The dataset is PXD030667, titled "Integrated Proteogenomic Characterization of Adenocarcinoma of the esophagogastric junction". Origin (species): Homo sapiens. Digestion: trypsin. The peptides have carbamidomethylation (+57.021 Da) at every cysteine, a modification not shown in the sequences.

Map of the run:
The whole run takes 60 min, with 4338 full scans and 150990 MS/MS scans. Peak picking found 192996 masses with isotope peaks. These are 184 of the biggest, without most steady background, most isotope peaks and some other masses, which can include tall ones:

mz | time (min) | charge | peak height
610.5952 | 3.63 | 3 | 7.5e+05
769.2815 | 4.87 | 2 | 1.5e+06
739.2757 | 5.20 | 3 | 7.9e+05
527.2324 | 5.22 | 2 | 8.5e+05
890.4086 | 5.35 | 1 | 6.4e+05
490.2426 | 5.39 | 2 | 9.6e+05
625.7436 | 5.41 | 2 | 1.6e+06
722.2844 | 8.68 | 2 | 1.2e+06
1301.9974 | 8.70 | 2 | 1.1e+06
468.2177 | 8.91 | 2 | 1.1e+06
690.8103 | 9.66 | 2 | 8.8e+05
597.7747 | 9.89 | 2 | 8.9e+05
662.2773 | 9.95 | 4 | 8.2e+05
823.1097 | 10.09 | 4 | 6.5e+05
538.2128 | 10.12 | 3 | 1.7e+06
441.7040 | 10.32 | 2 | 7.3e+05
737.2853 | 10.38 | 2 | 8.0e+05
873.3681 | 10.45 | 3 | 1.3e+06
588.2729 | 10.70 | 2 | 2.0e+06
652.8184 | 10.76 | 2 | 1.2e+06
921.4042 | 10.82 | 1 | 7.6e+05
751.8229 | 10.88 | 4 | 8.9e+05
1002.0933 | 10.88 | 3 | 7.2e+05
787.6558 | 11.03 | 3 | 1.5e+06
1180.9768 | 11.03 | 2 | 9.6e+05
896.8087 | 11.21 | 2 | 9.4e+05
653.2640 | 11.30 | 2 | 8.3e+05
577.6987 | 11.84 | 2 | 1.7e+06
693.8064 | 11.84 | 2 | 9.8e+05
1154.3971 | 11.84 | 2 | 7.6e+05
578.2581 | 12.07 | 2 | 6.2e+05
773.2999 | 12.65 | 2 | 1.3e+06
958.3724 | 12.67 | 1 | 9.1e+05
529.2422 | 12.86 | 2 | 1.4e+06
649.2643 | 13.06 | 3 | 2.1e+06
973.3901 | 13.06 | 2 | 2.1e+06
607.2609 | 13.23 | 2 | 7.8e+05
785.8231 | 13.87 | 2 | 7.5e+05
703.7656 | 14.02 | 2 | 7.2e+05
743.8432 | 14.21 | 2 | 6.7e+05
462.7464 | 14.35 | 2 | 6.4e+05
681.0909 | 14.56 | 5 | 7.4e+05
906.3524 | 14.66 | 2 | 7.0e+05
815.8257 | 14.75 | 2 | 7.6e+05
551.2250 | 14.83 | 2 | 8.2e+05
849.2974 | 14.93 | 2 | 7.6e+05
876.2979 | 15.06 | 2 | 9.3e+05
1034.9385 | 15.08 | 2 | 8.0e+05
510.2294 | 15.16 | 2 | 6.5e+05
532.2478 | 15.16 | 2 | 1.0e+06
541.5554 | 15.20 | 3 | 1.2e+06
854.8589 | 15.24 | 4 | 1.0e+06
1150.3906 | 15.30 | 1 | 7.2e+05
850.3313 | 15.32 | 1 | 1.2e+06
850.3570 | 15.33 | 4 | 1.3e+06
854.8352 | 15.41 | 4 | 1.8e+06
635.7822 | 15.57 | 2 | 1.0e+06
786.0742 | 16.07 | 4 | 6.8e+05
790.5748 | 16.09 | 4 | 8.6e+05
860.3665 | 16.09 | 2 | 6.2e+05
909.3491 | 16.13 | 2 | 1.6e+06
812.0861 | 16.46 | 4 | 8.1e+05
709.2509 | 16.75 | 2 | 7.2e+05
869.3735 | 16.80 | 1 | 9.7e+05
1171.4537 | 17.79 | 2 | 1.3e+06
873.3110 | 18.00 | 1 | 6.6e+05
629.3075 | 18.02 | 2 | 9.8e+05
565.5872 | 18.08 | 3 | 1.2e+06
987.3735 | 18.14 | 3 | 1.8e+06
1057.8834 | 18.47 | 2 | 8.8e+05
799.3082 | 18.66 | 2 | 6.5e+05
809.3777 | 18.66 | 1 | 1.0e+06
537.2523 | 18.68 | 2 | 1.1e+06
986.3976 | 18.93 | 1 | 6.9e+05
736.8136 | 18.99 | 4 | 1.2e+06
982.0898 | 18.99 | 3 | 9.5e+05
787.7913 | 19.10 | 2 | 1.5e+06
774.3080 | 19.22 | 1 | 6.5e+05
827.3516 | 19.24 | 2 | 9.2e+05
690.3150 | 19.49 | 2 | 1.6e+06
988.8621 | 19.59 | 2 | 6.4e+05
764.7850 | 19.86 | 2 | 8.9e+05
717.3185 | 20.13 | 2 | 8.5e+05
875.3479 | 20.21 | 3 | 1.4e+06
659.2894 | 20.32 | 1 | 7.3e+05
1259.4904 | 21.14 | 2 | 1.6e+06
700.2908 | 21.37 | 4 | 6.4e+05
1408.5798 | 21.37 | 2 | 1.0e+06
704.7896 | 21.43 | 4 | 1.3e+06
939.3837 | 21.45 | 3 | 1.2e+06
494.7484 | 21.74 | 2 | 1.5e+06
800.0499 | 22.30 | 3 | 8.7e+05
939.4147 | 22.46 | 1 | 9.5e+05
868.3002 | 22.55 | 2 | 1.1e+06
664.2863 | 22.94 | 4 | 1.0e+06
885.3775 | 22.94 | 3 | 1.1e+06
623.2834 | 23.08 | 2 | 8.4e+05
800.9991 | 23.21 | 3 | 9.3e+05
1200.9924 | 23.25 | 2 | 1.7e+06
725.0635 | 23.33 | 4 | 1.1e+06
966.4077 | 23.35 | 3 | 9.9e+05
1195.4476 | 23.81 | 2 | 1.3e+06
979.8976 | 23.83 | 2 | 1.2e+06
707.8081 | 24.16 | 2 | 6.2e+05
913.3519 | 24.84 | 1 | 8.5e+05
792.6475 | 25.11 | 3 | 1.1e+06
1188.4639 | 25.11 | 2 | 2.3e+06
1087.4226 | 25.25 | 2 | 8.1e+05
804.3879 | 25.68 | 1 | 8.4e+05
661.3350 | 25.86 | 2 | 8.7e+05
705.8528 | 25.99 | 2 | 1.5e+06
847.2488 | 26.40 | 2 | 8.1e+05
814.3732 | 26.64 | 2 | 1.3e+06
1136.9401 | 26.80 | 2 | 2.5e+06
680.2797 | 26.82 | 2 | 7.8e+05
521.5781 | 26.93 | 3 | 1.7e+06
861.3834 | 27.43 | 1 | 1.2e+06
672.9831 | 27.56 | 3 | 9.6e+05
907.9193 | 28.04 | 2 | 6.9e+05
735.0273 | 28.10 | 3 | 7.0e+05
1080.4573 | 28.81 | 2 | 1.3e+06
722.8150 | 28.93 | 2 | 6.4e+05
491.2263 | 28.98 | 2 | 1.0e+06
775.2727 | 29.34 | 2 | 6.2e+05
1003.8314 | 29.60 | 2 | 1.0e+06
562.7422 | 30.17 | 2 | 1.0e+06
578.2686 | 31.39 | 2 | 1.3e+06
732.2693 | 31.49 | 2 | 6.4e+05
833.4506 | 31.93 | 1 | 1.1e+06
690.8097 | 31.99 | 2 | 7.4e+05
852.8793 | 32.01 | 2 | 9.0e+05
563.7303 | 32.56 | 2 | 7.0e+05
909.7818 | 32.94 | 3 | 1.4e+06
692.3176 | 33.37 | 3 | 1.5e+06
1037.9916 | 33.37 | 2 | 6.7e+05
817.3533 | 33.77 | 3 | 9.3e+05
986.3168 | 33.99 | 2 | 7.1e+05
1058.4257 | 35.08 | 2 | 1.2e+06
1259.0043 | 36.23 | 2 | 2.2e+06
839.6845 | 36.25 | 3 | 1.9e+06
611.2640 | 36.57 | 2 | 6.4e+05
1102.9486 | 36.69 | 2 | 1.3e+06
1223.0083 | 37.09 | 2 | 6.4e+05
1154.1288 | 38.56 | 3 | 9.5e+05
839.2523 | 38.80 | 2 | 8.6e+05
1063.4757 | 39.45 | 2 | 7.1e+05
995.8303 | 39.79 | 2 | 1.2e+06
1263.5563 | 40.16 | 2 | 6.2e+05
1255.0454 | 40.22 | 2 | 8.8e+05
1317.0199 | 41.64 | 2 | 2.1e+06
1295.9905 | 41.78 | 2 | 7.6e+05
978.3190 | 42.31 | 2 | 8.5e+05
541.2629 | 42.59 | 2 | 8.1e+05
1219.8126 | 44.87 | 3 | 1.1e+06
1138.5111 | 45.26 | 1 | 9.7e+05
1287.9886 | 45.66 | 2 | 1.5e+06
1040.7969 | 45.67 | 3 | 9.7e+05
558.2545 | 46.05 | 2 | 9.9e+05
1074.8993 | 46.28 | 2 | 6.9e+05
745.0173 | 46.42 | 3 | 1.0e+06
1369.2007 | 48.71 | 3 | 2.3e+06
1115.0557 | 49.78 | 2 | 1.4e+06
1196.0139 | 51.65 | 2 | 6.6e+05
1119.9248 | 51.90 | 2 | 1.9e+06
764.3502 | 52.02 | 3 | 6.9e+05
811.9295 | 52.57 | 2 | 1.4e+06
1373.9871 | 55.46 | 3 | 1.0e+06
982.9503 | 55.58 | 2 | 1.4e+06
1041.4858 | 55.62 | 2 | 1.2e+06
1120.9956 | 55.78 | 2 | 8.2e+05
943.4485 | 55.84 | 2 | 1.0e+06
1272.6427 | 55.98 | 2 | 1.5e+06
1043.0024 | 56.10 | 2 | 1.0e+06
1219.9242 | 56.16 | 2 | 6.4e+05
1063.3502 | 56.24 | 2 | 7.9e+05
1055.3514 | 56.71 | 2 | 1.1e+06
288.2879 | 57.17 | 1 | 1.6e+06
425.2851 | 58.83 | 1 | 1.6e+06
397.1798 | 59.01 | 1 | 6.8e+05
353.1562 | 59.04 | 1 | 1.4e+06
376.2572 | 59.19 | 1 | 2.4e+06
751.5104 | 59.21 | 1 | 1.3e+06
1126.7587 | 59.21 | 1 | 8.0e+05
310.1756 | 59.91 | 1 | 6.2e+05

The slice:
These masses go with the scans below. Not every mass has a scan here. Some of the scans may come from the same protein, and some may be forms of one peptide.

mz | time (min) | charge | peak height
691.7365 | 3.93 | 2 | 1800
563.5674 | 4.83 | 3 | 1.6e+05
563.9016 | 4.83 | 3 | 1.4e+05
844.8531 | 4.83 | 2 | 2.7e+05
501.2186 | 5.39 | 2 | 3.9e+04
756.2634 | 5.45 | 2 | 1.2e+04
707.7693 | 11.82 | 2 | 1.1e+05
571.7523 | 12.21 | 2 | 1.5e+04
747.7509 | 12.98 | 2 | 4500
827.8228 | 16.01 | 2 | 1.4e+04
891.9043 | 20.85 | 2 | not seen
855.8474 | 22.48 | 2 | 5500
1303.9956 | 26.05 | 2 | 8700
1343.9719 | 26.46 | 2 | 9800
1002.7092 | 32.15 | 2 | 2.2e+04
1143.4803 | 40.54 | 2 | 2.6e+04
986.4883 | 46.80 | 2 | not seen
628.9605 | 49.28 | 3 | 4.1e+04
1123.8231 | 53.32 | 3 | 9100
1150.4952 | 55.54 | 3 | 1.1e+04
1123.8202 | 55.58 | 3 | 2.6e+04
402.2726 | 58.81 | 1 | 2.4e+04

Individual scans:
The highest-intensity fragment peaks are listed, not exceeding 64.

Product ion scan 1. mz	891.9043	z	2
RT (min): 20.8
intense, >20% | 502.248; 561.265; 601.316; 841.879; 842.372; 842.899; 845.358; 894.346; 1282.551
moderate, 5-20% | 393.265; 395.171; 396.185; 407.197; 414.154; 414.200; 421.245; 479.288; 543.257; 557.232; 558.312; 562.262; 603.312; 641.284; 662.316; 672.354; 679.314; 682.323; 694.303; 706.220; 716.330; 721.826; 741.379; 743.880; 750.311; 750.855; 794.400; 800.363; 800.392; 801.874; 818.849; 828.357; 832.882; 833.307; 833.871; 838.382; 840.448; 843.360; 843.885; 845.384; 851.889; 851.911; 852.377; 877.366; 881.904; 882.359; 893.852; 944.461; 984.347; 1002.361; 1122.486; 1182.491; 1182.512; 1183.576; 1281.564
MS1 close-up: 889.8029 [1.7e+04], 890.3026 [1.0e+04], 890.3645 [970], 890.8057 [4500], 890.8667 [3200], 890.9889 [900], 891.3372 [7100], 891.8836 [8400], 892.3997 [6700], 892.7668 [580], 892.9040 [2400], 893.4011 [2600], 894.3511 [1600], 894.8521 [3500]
Peptide candidates:
- IAVHHNS[Phospho]VEDVPEEK (99%)
Source protein: Zinc fingers and homeoboxes protein 1 (ZHX1, Q9UKY1)
Ions assigned:
mz,ion
502.248,y4
558.312,b5
601.316,y5
641.284,b11^2+
672.354,b6
741.379,b7-98
750.311,y12^2+
750.855,y13-98^2+
818.849,b14^2+
828.357,y7-17
840.448,b8-98
845.384,y7
944.461,y8
1182.491,b10
1183.576,b11-98
1281.564,b11

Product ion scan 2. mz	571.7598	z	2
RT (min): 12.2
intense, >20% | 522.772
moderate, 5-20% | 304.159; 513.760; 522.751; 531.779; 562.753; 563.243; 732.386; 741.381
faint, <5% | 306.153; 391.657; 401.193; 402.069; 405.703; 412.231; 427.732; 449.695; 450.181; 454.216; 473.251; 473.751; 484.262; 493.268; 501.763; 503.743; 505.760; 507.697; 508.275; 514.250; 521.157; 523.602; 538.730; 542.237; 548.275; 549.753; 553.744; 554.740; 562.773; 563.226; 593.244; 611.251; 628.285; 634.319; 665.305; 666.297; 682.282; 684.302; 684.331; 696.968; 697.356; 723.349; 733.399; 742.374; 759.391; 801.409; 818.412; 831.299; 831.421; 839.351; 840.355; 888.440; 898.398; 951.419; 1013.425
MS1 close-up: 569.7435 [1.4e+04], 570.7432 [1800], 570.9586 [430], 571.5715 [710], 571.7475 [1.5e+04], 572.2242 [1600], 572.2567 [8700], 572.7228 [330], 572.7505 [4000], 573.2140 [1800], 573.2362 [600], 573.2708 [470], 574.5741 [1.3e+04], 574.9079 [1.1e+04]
Peptide candidates:
- RSS[Phospho]VTVEER (75%)
- RS[Phospho]SVTVEER (20%)
The peaks do not settle the modification site.
Source protein: Protein FAM110A (FAM110A, Q9BQ89)
Ions assigned (top candidate):
mz,ion
304.159,y2
412.231,b4-98
522.772,precursor-98^2+
562.753,precursor-18^2+
563.243,precursor-17^2+
593.244,b5-18
611.251,b5
732.386,y6
741.381,b7-98
801.409,y7-98
839.351,b7
840.355,b7 M+1
888.440,y8-98

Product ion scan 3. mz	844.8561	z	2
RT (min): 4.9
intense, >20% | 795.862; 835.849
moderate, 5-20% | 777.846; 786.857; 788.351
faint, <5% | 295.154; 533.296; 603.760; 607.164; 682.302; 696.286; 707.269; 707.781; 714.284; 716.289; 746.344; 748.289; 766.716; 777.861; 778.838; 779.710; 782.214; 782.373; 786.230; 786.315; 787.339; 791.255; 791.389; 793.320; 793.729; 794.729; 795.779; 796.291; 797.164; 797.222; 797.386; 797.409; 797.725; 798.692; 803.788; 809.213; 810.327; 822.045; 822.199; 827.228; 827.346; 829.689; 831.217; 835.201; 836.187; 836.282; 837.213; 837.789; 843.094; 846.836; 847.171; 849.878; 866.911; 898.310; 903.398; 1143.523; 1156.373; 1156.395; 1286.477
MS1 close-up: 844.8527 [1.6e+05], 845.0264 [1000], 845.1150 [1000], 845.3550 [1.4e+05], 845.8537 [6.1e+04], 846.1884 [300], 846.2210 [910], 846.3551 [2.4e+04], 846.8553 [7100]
Peptide candidates:
- EKQS[Phospho]SEEEEKETR (55%)
- EKQSS[Phospho]EEEEKETR (35%)
The peaks do not settle the modification site.
Source protein: Zinc transporter SLC39A7 (SLC39A7, Q92504)
Ions assigned (top candidate):
mz,ion
533.296,y4
707.269,b11^2+
707.781,y11-17^2+
716.289,y11^2+
791.389,y6
795.862,precursor-98^2+
835.849,precursor-18^2+
898.310,b7
903.398,y7-17
1156.395,b9
1286.477,y10-17

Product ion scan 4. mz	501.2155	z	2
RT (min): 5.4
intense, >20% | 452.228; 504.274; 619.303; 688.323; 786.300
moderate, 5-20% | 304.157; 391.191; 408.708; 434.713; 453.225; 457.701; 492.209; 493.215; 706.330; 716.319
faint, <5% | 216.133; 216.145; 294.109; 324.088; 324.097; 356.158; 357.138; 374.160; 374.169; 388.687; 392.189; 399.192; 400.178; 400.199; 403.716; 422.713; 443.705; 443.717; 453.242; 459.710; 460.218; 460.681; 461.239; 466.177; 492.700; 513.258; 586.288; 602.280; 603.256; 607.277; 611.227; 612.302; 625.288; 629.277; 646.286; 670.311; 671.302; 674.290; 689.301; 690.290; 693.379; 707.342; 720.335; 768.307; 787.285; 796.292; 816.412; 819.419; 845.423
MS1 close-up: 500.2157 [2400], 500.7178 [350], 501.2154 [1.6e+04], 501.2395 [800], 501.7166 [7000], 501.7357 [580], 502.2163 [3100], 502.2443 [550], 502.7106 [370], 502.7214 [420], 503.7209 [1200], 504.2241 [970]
Peptide candidates:
- SKS[Phospho]DLSER (99%)
Source protein: Protein FAM110A (FAM110A, Q9BQ89)
Ions assigned:
mz,ion
216.133,b2
304.157,y2
374.169,y3-17
391.191,y3
400.178,b4-98
408.708,y7-98^2+
452.228,precursor-98^2+
457.701,y7^2+
492.209,precursor-18^2+
492.700,precursor-17^2+
504.274,y4
513.258,b5-98
602.280,y5-17
619.303,y5
688.323,y6-98
786.300,y6
816.412,y7-98

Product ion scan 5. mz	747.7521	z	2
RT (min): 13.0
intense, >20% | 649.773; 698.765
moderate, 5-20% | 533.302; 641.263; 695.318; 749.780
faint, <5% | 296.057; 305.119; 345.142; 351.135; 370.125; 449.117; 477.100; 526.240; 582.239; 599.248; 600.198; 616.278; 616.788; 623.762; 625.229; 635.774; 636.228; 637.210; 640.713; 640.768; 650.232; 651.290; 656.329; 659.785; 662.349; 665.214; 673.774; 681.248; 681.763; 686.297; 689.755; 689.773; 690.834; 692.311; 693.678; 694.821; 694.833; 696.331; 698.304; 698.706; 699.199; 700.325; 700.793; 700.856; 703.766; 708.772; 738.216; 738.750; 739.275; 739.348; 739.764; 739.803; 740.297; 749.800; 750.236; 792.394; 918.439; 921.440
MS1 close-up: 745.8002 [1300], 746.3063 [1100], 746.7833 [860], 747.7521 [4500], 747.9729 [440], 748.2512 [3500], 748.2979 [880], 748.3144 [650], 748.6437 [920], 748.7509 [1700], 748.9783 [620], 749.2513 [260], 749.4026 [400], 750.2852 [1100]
Peptide candidates:
- [Gln->pyro-Glu]-QS[Phospho]S[Phospho]EEEEKETR (90%)
Source protein: Zinc transporter SLC39A7 (SLC39A7, Q92504)
Ions assigned:
mz,ion
477.100,b4-98
533.302,y4
662.349,y5
698.765,precursor-98^2+
738.750,precursor-18^2+

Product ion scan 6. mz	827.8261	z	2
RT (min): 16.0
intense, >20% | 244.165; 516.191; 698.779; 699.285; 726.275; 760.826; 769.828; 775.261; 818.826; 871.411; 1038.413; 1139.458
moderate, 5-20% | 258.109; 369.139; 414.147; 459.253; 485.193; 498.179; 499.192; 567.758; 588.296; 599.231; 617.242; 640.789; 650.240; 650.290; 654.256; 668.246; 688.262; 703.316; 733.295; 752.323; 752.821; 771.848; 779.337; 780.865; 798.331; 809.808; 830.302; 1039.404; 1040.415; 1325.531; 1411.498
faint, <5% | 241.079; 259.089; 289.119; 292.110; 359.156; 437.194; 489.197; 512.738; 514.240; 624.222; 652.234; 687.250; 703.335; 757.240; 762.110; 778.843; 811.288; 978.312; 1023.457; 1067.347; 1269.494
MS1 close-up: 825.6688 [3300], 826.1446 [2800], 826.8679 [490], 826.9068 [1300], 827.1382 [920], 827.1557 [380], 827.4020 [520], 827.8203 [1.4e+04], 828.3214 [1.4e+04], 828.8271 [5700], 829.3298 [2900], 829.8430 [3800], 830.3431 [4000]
Peptide candidates:
- EEAGETS[Phospho]PADESGAPK (99%)
Source protein: Zinc fingers and homeoboxes protein 1 (ZHX1, Q9UKY1)
Ions assigned:
mz,ion
241.079,b2-18
244.165,y2
258.109,int(EAG)
259.089,b2
359.156,int(AGET)
369.139,b4-18
459.253,y5
498.179,b5-18
516.191,b5
588.296,y6
599.231,b6-18
617.242,b6
654.256,y13-18^2+
698.779,y14^2+
699.285,y14^2+ M+1
703.335,y7
778.843,precursor-98^2+
818.826,precursor-18^2+
871.411,y9
1038.413,y10
1067.347,b10
1139.458,y11
1325.531,y13
1411.498,b14

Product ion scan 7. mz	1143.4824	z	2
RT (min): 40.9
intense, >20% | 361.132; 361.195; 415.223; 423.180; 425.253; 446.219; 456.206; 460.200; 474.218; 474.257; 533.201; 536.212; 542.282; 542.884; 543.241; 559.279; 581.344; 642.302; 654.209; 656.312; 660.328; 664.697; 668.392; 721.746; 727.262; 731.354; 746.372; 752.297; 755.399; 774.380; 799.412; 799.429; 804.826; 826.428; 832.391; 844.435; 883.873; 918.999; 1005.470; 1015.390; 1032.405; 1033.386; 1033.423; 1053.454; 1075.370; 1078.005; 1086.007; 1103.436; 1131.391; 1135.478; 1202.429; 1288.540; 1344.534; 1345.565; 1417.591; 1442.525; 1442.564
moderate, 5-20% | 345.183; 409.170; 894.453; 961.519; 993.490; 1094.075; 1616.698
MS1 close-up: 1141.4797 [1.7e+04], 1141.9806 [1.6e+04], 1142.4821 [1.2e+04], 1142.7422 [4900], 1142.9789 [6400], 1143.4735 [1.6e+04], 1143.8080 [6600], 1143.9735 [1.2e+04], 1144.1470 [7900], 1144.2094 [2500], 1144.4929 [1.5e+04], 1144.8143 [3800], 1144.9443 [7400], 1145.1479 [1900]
Peptide candidates:
- ASSDIVSLAGPSAGPGS[Phospho]SEGGCSR (75%)
- ASSDIVSLAGPS[Phospho]AGPGSSEGGCSR (5%)
The peaks do not settle the modification site.
Source protein: Protein FAM110A (FAM110A, Q9BQ89)
Ions assigned (top candidate):
mz,ion
361.132,b4
446.219,a5
456.206,b5-18
474.218,b5
536.212,y5
642.302,b7-18
752.297,y7
755.399,b8-18
804.826,y17-18^2+
826.428,b9-18
844.435,b9
1032.405,y11-98
1103.436,y12-98
1344.534,y15-98
1442.525,y15

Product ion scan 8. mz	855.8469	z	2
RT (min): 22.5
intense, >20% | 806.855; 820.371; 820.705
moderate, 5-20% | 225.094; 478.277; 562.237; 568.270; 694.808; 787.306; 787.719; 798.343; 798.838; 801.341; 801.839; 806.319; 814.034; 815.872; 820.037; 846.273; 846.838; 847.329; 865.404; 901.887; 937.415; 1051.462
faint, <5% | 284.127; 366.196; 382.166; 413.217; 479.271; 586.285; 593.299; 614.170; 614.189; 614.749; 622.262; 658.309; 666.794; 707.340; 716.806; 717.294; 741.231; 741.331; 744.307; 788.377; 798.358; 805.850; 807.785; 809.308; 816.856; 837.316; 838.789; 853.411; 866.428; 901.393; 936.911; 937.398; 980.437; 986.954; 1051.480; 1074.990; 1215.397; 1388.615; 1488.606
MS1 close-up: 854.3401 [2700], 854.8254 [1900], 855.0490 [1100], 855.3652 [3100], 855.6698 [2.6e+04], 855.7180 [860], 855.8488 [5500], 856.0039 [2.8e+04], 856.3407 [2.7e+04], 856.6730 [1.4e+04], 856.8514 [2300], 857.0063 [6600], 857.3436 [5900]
Peptide candidates:
- HSGPNS[Phospho]ADSANDGFVR (99%)
Source protein: Heterogeneous nuclear ribonucleoprotein F (HNRNPF, P52597)
Ions assigned:
mz,ion
225.094,b2
478.277,y4
562.237,b6-98
593.299,y5
694.808,y14-98^2+
707.340,y6
787.306,y15^2+
806.855,precursor-98^2+
846.273,b8
846.838,precursor-18^2+
847.329,precursor-17^2+
865.404,y8
980.437,y9
1051.480,y10
1215.397,b12-18
1388.615,y14-98

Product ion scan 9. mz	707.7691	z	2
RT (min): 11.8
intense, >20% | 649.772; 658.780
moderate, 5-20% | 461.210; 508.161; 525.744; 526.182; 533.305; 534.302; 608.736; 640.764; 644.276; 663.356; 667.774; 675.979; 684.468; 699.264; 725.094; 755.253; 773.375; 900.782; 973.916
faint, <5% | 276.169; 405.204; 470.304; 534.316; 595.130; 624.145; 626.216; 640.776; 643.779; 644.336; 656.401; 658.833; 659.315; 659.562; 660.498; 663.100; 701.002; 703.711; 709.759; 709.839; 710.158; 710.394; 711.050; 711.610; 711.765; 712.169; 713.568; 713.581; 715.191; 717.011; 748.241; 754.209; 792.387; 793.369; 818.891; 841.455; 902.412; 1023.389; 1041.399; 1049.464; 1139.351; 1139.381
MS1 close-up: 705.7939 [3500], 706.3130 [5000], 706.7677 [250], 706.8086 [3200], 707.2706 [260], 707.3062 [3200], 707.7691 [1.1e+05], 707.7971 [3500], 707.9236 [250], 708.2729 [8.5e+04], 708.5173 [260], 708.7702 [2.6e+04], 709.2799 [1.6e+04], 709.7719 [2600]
Peptide candidates:
- [Gln->pyro-Glu]-QSS[Phospho]EEEEKETR (85%)
- [Gln->pyro-Glu]-QS[Phospho]SEEEEKETR (15%)
The peaks do not settle the modification site.
Source protein: Zinc transporter SLC39A7 (SLC39A7, Q92504)
Ions assigned (top candidate):
mz,ion
276.169,y2
405.204,y3
526.182,b5-98
533.305,y4
608.736,y9^2+
624.145,b5
644.336,y5-18
658.780,precursor-98^2+
699.264,precursor-17^2+
773.375,y6-18
902.412,y7-18
1041.399,b9-98
1049.464,y8
1139.381,b9

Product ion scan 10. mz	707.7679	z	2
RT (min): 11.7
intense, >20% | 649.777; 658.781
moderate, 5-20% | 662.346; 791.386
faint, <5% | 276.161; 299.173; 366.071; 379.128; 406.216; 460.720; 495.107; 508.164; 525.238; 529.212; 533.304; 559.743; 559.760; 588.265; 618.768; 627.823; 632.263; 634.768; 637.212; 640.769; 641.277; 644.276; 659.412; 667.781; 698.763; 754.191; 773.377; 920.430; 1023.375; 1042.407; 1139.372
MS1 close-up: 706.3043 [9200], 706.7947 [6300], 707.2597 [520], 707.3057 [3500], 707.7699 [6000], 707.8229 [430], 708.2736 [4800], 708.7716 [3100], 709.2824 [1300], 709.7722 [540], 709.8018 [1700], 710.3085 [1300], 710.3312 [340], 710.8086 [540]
The same precursor as scan 9 and at about the same time. Recurring here: that scan's b9, y2 and y4.
Peptide candidates:
- [Gln->pyro-Glu]-QSS[Phospho]EEEEKETR (70%)
- [Gln->pyro-Glu]-QS[Phospho]SEEEEKETR (25%)
The peaks do not settle the modification site.
Source protein: Zinc transporter SLC39A7 (SLC39A7, Q92504)
Ions assigned (top candidate):
mz,ion
276.161,y2
366.071,b3
460.720,y7^2+
495.107,b4
525.238,y8^2+
533.304,y4
658.781,precursor-98^2+
662.346,y5
698.763,precursor-18^2+
773.377,y6-18
791.386,y6
920.430,y7
1139.372,b9

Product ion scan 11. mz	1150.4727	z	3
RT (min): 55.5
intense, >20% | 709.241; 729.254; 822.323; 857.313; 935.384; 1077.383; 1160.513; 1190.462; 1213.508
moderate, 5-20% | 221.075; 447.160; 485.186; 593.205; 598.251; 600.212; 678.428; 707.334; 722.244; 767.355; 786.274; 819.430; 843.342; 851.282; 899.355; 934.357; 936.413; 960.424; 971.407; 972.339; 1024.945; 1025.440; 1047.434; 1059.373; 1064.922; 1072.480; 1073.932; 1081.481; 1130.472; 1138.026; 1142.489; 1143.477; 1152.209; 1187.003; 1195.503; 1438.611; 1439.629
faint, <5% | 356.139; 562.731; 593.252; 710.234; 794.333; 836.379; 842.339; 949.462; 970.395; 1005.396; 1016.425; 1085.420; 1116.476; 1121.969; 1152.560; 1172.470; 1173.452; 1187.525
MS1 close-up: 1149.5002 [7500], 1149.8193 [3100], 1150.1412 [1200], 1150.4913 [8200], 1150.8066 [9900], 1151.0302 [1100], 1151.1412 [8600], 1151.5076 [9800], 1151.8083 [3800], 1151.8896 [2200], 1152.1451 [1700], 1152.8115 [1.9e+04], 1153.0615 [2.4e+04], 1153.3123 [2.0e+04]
Peptide candidates:
- APPT[Phospho]PPPSTDTAPQPDSS[Phospho]LEILPEEEDEGADS (40%)
- APPT[Phospho]PPPSTDTAPQPDS[Phospho]SLEILPEEEDEGADS (35%)
The peaks do not settle the modification site.
Source protein: TBC1 domain family member 17 (TBC1D17, Q9HA65), if the peptide is right
Ions assigned (top candidate):
mz,ion
221.075,y2
447.160,b4
485.186,int(PEEE)
593.205,y6
600.212,int(PEEED)
709.241,int(PDSS[Phospho]LE)
722.244,y7
729.254,int(PEEEDE)
851.282,y8
1059.373,y10-18
1077.383,y10
1142.489,b11
1172.470,y11-18
1190.462,y11
1195.503,b12-18
1213.508,b12
1438.611,b14

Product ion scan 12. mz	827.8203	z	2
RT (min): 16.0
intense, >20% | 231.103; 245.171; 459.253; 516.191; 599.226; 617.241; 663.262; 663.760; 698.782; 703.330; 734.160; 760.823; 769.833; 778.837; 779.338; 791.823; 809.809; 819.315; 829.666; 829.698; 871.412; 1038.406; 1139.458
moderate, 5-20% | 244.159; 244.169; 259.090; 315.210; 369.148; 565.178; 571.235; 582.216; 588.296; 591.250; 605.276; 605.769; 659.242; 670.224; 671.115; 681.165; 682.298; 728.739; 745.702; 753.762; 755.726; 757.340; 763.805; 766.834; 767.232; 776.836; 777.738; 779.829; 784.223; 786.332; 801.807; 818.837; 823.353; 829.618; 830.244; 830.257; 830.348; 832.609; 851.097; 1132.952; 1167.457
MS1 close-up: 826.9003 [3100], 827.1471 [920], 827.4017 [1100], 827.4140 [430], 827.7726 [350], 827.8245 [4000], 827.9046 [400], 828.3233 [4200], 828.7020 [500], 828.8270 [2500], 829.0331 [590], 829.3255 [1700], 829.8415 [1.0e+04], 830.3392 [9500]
The same precursor as scan 6 and at about the same time. Shared peaks include scan 6's b6, y5, y6, y7, y9, y10, y11 and y14^2+.
Peptide candidates:
- EEAGETS[Phospho]PADESGAPK (99%)
Source protein: Zinc fingers and homeoboxes protein 1 (ZHX1, Q9UKY1)
Ions assigned:
mz,ion
259.090,b2
459.253,y5
516.191,b5
588.296,y6
599.226,b6-18
617.241,b6
663.262,y13^2+
663.760,y13^2+ M+1
698.782,y14^2+
703.330,y7
757.340,y8-17
778.837,precursor-98^2+
779.338,precursor-98^2+ M+1
819.315,precursor-17^2+
871.412,y9
1038.406,y10
1139.458,y11

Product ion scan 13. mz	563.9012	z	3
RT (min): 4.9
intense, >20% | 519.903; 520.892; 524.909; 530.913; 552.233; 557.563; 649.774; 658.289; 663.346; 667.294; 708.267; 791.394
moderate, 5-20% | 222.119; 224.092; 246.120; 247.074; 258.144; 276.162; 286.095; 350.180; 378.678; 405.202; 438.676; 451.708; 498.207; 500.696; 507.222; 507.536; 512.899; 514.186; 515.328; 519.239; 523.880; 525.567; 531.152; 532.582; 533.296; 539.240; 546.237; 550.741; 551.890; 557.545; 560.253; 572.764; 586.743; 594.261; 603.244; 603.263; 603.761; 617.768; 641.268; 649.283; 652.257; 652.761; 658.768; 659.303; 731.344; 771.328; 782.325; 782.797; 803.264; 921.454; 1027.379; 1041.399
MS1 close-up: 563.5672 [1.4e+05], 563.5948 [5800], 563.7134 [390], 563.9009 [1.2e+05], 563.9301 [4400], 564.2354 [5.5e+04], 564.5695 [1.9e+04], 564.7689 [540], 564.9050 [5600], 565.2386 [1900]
Peptide candidates:
- EKQS[Phospho]SEEEEKETR selected as M+1 (50%)
- EKQSS[Phospho]EEEEKETR selected as M+1 (20%)
The peaks do not settle the modification site.
Source protein: Zinc transporter SLC39A7 (SLC39A7, Q92504), if the peptide is right
Ions assigned (top candidate):
mz,ion
258.144,b2
276.162,y2
405.202,y3
451.708,y7-18^2+
514.186,b8^2+
530.913,precursor-98^3+
533.296,y4
557.563,precursor-18^3+
560.253,y9-17^2+
603.263,y10-98^2+
603.761,y10-98^2+ M+1
652.257,y10^2+
652.761,y10^2+ M+1
658.289,b11-98^2+
667.294,y11-98^2+
731.344,y12-98^2+
771.328,y12-18^2+
791.394,y6
1027.379,b8

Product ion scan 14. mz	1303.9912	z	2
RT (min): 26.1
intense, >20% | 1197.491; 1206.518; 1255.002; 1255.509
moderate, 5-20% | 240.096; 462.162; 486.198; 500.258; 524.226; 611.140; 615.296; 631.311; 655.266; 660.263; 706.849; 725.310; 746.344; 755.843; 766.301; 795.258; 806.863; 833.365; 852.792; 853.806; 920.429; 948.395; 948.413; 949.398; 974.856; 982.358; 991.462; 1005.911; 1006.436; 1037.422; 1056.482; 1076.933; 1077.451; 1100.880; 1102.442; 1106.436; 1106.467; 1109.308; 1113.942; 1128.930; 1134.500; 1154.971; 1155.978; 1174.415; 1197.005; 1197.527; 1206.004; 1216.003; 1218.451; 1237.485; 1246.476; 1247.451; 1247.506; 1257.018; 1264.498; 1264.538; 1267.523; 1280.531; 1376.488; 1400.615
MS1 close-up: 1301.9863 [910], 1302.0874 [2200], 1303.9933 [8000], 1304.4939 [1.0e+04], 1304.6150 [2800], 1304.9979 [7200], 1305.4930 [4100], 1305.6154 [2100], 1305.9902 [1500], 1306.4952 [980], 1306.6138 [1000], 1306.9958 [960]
Peptide candidates:
- AESIS[Phospho]S[Phospho]DEEVHESVDSDNQQNK (30%)
- AES[Phospho]ISS[Phospho]DEEVHESVDSDNQQNK (30%)
- AES[Phospho]IS[Phospho]SDEEVHESVDSDNQQNK (25%)
The peaks do not settle the modification site.
Source protein: Zinc fingers and homeoboxes protein 1 (ZHX1, Q9UKY1)
Ions assigned (top candidate):
mz,ion
631.311,y5
746.344,y6
833.365,y7
948.395,y8
1100.880,b19-18^2+
1134.500,y10
1154.971,y20-98^2+
1246.476,b11-98
1255.002,precursor-98^2+
1400.615,y12

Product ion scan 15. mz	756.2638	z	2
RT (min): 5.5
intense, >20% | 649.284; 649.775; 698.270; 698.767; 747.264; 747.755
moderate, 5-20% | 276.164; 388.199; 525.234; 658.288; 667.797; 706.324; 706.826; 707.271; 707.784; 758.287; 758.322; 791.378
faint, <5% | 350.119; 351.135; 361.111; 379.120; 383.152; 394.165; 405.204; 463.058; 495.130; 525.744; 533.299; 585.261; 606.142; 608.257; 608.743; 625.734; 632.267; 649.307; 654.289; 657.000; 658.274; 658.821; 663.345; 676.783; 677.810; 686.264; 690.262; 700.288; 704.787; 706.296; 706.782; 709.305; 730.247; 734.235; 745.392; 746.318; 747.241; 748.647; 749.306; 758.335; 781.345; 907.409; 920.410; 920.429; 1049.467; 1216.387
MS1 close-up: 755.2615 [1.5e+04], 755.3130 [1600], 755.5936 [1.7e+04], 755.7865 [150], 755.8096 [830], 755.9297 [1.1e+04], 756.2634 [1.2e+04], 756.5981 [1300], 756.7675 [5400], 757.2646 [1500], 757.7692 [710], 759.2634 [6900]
Relative to scan 9, the neutral mass is about 96.99 Da heavier. Recurring here: scan 9's y2, y3, y4, y8 and y9^2+.
Peptide candidates:
- QS[Phospho]S[Phospho]EEEEKETR (99%)
Source protein: Zinc transporter SLC39A7 (SLC39A7, Q92504)
Ions assigned:
mz,ion
276.164,y2
405.204,y3
463.058,b3
525.234,y8^2+
533.299,y4
608.743,y9^2+
707.271,precursor-98^2+
747.264,precursor-18^2+
747.755,precursor-17^2+
791.378,y6
920.429,y7
1049.467,y8

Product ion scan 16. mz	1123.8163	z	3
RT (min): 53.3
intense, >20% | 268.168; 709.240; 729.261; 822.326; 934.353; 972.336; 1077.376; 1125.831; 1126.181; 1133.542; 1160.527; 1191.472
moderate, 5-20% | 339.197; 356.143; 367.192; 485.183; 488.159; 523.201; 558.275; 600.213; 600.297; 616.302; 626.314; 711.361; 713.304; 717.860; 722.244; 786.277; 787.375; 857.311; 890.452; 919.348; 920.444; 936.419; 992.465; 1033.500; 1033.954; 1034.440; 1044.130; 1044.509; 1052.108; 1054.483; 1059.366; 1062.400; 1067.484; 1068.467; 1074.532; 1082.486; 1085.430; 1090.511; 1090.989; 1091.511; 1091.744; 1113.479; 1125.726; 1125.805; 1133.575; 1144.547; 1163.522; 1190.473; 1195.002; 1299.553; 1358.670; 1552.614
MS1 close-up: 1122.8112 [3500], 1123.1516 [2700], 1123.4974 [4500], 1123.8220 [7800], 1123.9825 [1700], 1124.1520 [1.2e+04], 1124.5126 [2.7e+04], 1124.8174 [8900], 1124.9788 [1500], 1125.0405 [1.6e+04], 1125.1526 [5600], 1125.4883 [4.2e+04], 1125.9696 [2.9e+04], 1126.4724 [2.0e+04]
Peptide candidates:
- APPTPPPSTDTAPQPDSS[Phospho]LEILPEEEDEGADS (30%)
- APPTPPPSTDTAPQPDS[Phospho]SLEILPEEEDEGADS (25%)
The peaks do not settle the modification site.
Source protein: TBC1 domain family member 17 (TBC1D17, Q9HA65), if the peptide is right
Ions assigned (top candidate):
mz,ion
356.143,int(PEE)
367.192,b4
485.183,int(PEEE)
600.213,int(PEEED)
709.240,int(PDSS[Phospho]LE)
722.244,y7
1044.509,b11-18
1059.366,y10-18
1077.376,y10
1133.542,b12
1190.473,y11
1191.472,y11 M+1
1358.670,b14

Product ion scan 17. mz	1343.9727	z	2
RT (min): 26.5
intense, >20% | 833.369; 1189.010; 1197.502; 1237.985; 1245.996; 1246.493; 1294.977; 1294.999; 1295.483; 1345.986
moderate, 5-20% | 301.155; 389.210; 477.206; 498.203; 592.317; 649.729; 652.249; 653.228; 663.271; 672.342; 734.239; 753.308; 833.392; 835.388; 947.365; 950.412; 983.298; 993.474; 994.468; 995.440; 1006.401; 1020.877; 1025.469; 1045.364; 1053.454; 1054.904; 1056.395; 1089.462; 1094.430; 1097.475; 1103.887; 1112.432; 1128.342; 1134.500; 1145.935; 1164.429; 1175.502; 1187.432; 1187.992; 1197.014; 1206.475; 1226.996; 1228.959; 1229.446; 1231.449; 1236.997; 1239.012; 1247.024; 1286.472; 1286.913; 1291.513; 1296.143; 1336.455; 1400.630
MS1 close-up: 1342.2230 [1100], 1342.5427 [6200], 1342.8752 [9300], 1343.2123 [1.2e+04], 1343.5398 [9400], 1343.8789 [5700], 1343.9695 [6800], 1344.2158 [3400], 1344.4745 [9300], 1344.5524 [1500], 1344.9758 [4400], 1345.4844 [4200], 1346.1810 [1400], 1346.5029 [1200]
Peptide candidates: unknown

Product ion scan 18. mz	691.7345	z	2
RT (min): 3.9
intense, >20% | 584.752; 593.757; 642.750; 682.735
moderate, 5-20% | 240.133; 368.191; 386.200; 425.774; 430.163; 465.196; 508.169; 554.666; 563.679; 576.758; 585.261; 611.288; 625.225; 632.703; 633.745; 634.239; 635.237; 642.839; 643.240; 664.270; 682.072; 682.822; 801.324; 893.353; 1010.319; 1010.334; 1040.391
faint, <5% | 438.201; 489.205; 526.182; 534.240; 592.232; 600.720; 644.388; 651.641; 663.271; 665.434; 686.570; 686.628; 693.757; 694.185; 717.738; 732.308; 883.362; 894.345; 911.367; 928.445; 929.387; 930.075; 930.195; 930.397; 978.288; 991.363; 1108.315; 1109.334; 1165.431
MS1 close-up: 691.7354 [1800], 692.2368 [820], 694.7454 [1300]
Peptide candidates:
- EKQS[Phospho]S[Phospho]EEEEK (99%)
Source protein: Zinc transporter SLC39A7 (SLC39A7, Q92504)
Ions assigned:
mz,ion
240.133,b2-18
368.191,b3-18
386.200,b3
534.240,y4
554.666,y8-17^2+
642.750,precursor-98^2+
663.271,y5
682.735,precursor-18^2+
732.308,y6-98
978.288,b7
1108.315,y8-17

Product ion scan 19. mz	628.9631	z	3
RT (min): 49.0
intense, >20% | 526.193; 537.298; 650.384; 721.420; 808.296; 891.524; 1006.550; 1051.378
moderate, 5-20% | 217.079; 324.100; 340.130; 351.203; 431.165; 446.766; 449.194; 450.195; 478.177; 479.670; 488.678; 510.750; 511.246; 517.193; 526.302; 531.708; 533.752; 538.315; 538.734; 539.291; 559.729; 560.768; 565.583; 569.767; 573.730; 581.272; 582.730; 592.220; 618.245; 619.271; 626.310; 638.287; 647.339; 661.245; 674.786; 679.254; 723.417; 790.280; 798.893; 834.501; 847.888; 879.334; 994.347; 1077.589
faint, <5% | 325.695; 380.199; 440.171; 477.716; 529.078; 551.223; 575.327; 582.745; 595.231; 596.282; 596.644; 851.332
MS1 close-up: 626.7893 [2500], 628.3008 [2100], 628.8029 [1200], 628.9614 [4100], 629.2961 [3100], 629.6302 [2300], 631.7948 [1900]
Peptide candidates: unassigned

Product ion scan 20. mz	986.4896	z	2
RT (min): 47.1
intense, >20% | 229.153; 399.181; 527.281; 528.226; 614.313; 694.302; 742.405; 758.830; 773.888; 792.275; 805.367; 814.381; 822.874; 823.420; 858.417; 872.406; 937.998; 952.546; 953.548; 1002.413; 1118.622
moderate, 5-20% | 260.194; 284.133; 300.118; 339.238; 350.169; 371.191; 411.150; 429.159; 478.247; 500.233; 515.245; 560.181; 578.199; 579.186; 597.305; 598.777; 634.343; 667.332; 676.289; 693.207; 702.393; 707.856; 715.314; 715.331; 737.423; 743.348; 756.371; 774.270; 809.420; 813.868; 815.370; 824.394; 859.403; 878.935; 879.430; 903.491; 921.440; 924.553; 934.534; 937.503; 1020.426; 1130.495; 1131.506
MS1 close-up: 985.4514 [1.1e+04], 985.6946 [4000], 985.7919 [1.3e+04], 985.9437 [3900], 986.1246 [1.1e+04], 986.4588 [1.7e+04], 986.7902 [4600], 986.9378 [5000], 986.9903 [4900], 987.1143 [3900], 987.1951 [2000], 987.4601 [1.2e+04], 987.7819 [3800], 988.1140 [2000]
Peptide candidates: none found

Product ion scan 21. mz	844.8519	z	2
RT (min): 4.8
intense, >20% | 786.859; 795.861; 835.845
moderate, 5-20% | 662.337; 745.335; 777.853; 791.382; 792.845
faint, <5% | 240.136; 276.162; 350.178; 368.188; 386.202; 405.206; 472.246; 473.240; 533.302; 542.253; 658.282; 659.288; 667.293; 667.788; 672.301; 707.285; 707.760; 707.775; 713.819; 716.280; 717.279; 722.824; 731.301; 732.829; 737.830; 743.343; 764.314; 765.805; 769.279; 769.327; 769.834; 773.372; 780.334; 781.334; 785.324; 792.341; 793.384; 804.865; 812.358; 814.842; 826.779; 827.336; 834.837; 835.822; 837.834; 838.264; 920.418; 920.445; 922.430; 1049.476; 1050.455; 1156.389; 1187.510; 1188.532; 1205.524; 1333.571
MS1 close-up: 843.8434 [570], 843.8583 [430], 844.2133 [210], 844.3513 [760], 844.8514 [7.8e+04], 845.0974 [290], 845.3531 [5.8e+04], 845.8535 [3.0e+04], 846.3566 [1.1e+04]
Relative to scan 15, this peptide measures about 177.18 Da heavier. Shared peaks include that scan's y2, y3, y4, y6, y7 and y8.
Peptide candidates:
- EKQSS[Phospho]EEEEKETR (80%)
- EKQS[Phospho]SEEEEKETR (15%)
The peaks do not settle the modification site.
Source protein: Zinc transporter SLC39A7 (SLC39A7, Q92504)
Ions assigned (top candidate):
mz,ion
240.136,b2-18
276.162,y2
368.188,b3-18
386.202,b3
405.206,y3
473.240,b4
533.302,y4
542.253,b5-98
658.282,b11-98^2+
662.337,y5
667.293,y11-98^2+
667.788,y11-98^2+ M+1
707.285,b11^2+
707.775,y11-17^2+
716.280,y11^2+
769.279,b6
773.372,y6-18
780.334,y12^2+
791.382,y6
795.861,precursor-98^2+
835.845,precursor-18^2+
920.445,y7
1049.476,y8
1156.389,b9
1205.524,y10-98
1333.571,y11-98

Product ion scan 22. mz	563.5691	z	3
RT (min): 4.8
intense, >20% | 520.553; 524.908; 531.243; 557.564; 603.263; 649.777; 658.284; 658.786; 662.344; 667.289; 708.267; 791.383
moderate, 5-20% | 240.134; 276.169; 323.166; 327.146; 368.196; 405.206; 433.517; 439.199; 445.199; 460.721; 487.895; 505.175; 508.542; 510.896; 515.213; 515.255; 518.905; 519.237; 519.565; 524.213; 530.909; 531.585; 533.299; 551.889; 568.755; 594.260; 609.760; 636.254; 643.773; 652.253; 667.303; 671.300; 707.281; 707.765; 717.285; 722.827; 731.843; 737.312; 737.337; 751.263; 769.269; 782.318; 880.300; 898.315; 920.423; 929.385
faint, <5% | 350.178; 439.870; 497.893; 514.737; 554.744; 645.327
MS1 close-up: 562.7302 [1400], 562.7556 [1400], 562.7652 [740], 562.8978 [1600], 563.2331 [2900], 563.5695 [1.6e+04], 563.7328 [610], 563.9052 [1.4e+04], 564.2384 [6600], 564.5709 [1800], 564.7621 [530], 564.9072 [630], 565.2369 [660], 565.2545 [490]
Against scan 15, this peptide measures about 177.17 Da heavier. Recurring here: that scan's y2, y3, y4, y6 and y7.
Peptide candidates:
- EKQS[Phospho]SEEEEKETR (90%)
- EKQSS[Phospho]EEEEKETR (5%)
The peaks do not settle the modification site.
Source protein: Zinc transporter SLC39A7 (SLC39A7, Q92504)
Ions assigned (top candidate):
mz,ion
240.134,b2-18
276.169,y2
323.166,y5-17^2+
368.196,b3-18
405.206,y3
460.721,y7^2+
505.175,b8-18^2+
520.553,y12^3+
530.909,precursor-98^3+
531.243,precursor-98^3+ M+1
533.299,y4
557.564,precursor-18^3+
568.755,y9^2+
603.263,y10-98^2+
645.327,y5-17
652.253,y10^2+
658.284,b11-98^2+
662.344,y5
667.303,y11-98^2+
671.300,b6-98
707.281,b11^2+
707.765,y11-17^2+
708.267,y11-17^2+ M+1
751.263,b6-18
769.269,b6
791.383,y6
880.300,b7-18
898.315,b7
920.423,y7
929.385,b8-98

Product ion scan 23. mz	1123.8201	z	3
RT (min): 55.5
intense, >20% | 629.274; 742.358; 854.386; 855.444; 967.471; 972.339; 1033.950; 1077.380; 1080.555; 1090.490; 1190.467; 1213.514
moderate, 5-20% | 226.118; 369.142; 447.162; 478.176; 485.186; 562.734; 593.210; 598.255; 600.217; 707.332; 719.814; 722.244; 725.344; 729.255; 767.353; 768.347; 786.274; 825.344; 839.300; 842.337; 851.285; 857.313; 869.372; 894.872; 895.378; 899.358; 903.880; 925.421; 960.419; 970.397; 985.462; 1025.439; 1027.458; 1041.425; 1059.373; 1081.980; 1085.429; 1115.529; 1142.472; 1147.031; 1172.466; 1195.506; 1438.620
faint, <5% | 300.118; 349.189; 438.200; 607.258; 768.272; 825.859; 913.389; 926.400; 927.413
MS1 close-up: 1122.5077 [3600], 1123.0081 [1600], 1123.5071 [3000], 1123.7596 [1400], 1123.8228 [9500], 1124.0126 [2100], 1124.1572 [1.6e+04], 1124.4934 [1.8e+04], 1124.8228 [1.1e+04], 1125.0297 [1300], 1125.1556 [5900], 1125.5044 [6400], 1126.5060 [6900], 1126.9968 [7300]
Peptide candidates:
- APPT[Phospho]PPPSTDTAPQPDSSLEILPEEEDEGADS (85%)
Source protein: TBC1 domain family member 17 (TBC1D17, Q9HA65)
Ions assigned:
mz,ion
300.118,int(PDS)
349.189,b4-98
438.200,int(PQPD)
447.162,b4
478.176,y5
485.186,int(PEEE)
600.217,int(PEEED)
629.274,int(PDSSLE)
722.244,y7
729.255,int(PEEEDE)
825.344,b8
851.285,y8
926.400,b9
1041.425,b10
1059.373,y10-18
1077.380,y10
1115.529,b12-98
1142.472,b11
1190.467,y11
1195.506,b12-18
1213.514,b12
1438.620,b14

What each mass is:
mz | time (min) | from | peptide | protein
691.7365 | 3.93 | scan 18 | EKQS[Phospho]S[Phospho]EEEEK | SLC39A7
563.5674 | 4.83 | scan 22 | EKQS[Phospho]SEEEEKETR (site uncertain) | SLC39A7
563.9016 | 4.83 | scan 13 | EKQS[Phospho]SEEEEKETR selected as M+1 (uncertain) | SLC39A7, if the peptide is right
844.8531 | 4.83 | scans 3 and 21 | EKQSS[Phospho]EEEEKETR (site uncertain) | SLC39A7
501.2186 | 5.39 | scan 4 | SKS[Phospho]DLSER | FAM110A
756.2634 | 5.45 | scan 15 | QS[Phospho]S[Phospho]EEEEKETR | SLC39A7
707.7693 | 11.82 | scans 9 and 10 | [Gln->pyro-Glu]-QSS[Phospho]EEEEKETR (site uncertain) | SLC39A7
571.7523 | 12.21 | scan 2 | RSS[Phospho]VTVEER (site uncertain) | FAM110A
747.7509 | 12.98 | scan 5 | [Gln->pyro-Glu]-QS[Phospho]S[Phospho]EEEEKETR | SLC39A7
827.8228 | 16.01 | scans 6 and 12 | EEAGETS[Phospho]PADESGAPK | ZHX1
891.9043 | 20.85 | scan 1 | IAVHHNS[Phospho]VEDVPEEK | ZHX1
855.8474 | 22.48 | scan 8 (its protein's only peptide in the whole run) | HSGPNS[Phospho]ADSANDGFVR | HNRNPF (rests on one peptide)
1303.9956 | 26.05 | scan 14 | AESIS[Phospho]S[Phospho]DEEVHESVDSDNQQNK (site uncertain) | ZHX1
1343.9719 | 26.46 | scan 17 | unknown | -
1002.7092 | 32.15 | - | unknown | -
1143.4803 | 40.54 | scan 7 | ASSDIVSLAGPSAGPGS[Phospho]SEGGCSR (site uncertain) | FAM110A
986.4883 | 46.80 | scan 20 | unknown | -
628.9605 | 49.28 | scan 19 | unknown | -
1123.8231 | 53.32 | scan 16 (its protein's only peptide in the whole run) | APPTPPPSTDTAPQPDSS[Phospho]LEILPEEEDEGADS (only a guess) | TBC1D17, if the peptide is right (rests on one peptide)
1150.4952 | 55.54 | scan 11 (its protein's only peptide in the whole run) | APPT[Phospho]PPPSTDTAPQPDSS[Phospho]LEILPEEEDEGADS (only a guess) | TBC1D17, if the peptide is right (rests on one peptide)
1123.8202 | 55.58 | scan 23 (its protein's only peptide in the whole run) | APPT[Phospho]PPPSTDTAPQPDSSLEILPEEEDEGADS | TBC1D17 (rests on one peptide)
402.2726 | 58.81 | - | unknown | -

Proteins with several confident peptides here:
- Scans 1, 6, 12 and 14: 3 peptides of Zinc fingers and homeoboxes protein 1 (ZHX1, Q9UKY1). These scans cover residues 43-64, 196-210 and 642-657 of its 873 residues.
- Scans 2, 4 and 7: 3 peptides of Protein FAM110A (FAM110A, Q9BQ89). These scans cover residues 187-194 and 227-259 of its 295 residues.
- Scans 3, 5, 9, 10, 15, 18, 21 and 22: 3 peptides of Zinc transporter SLC39A7 (SLC39A7, Q92504). These scans cover residues 272-284 of its 469 residues. Scan 13 may belong here too.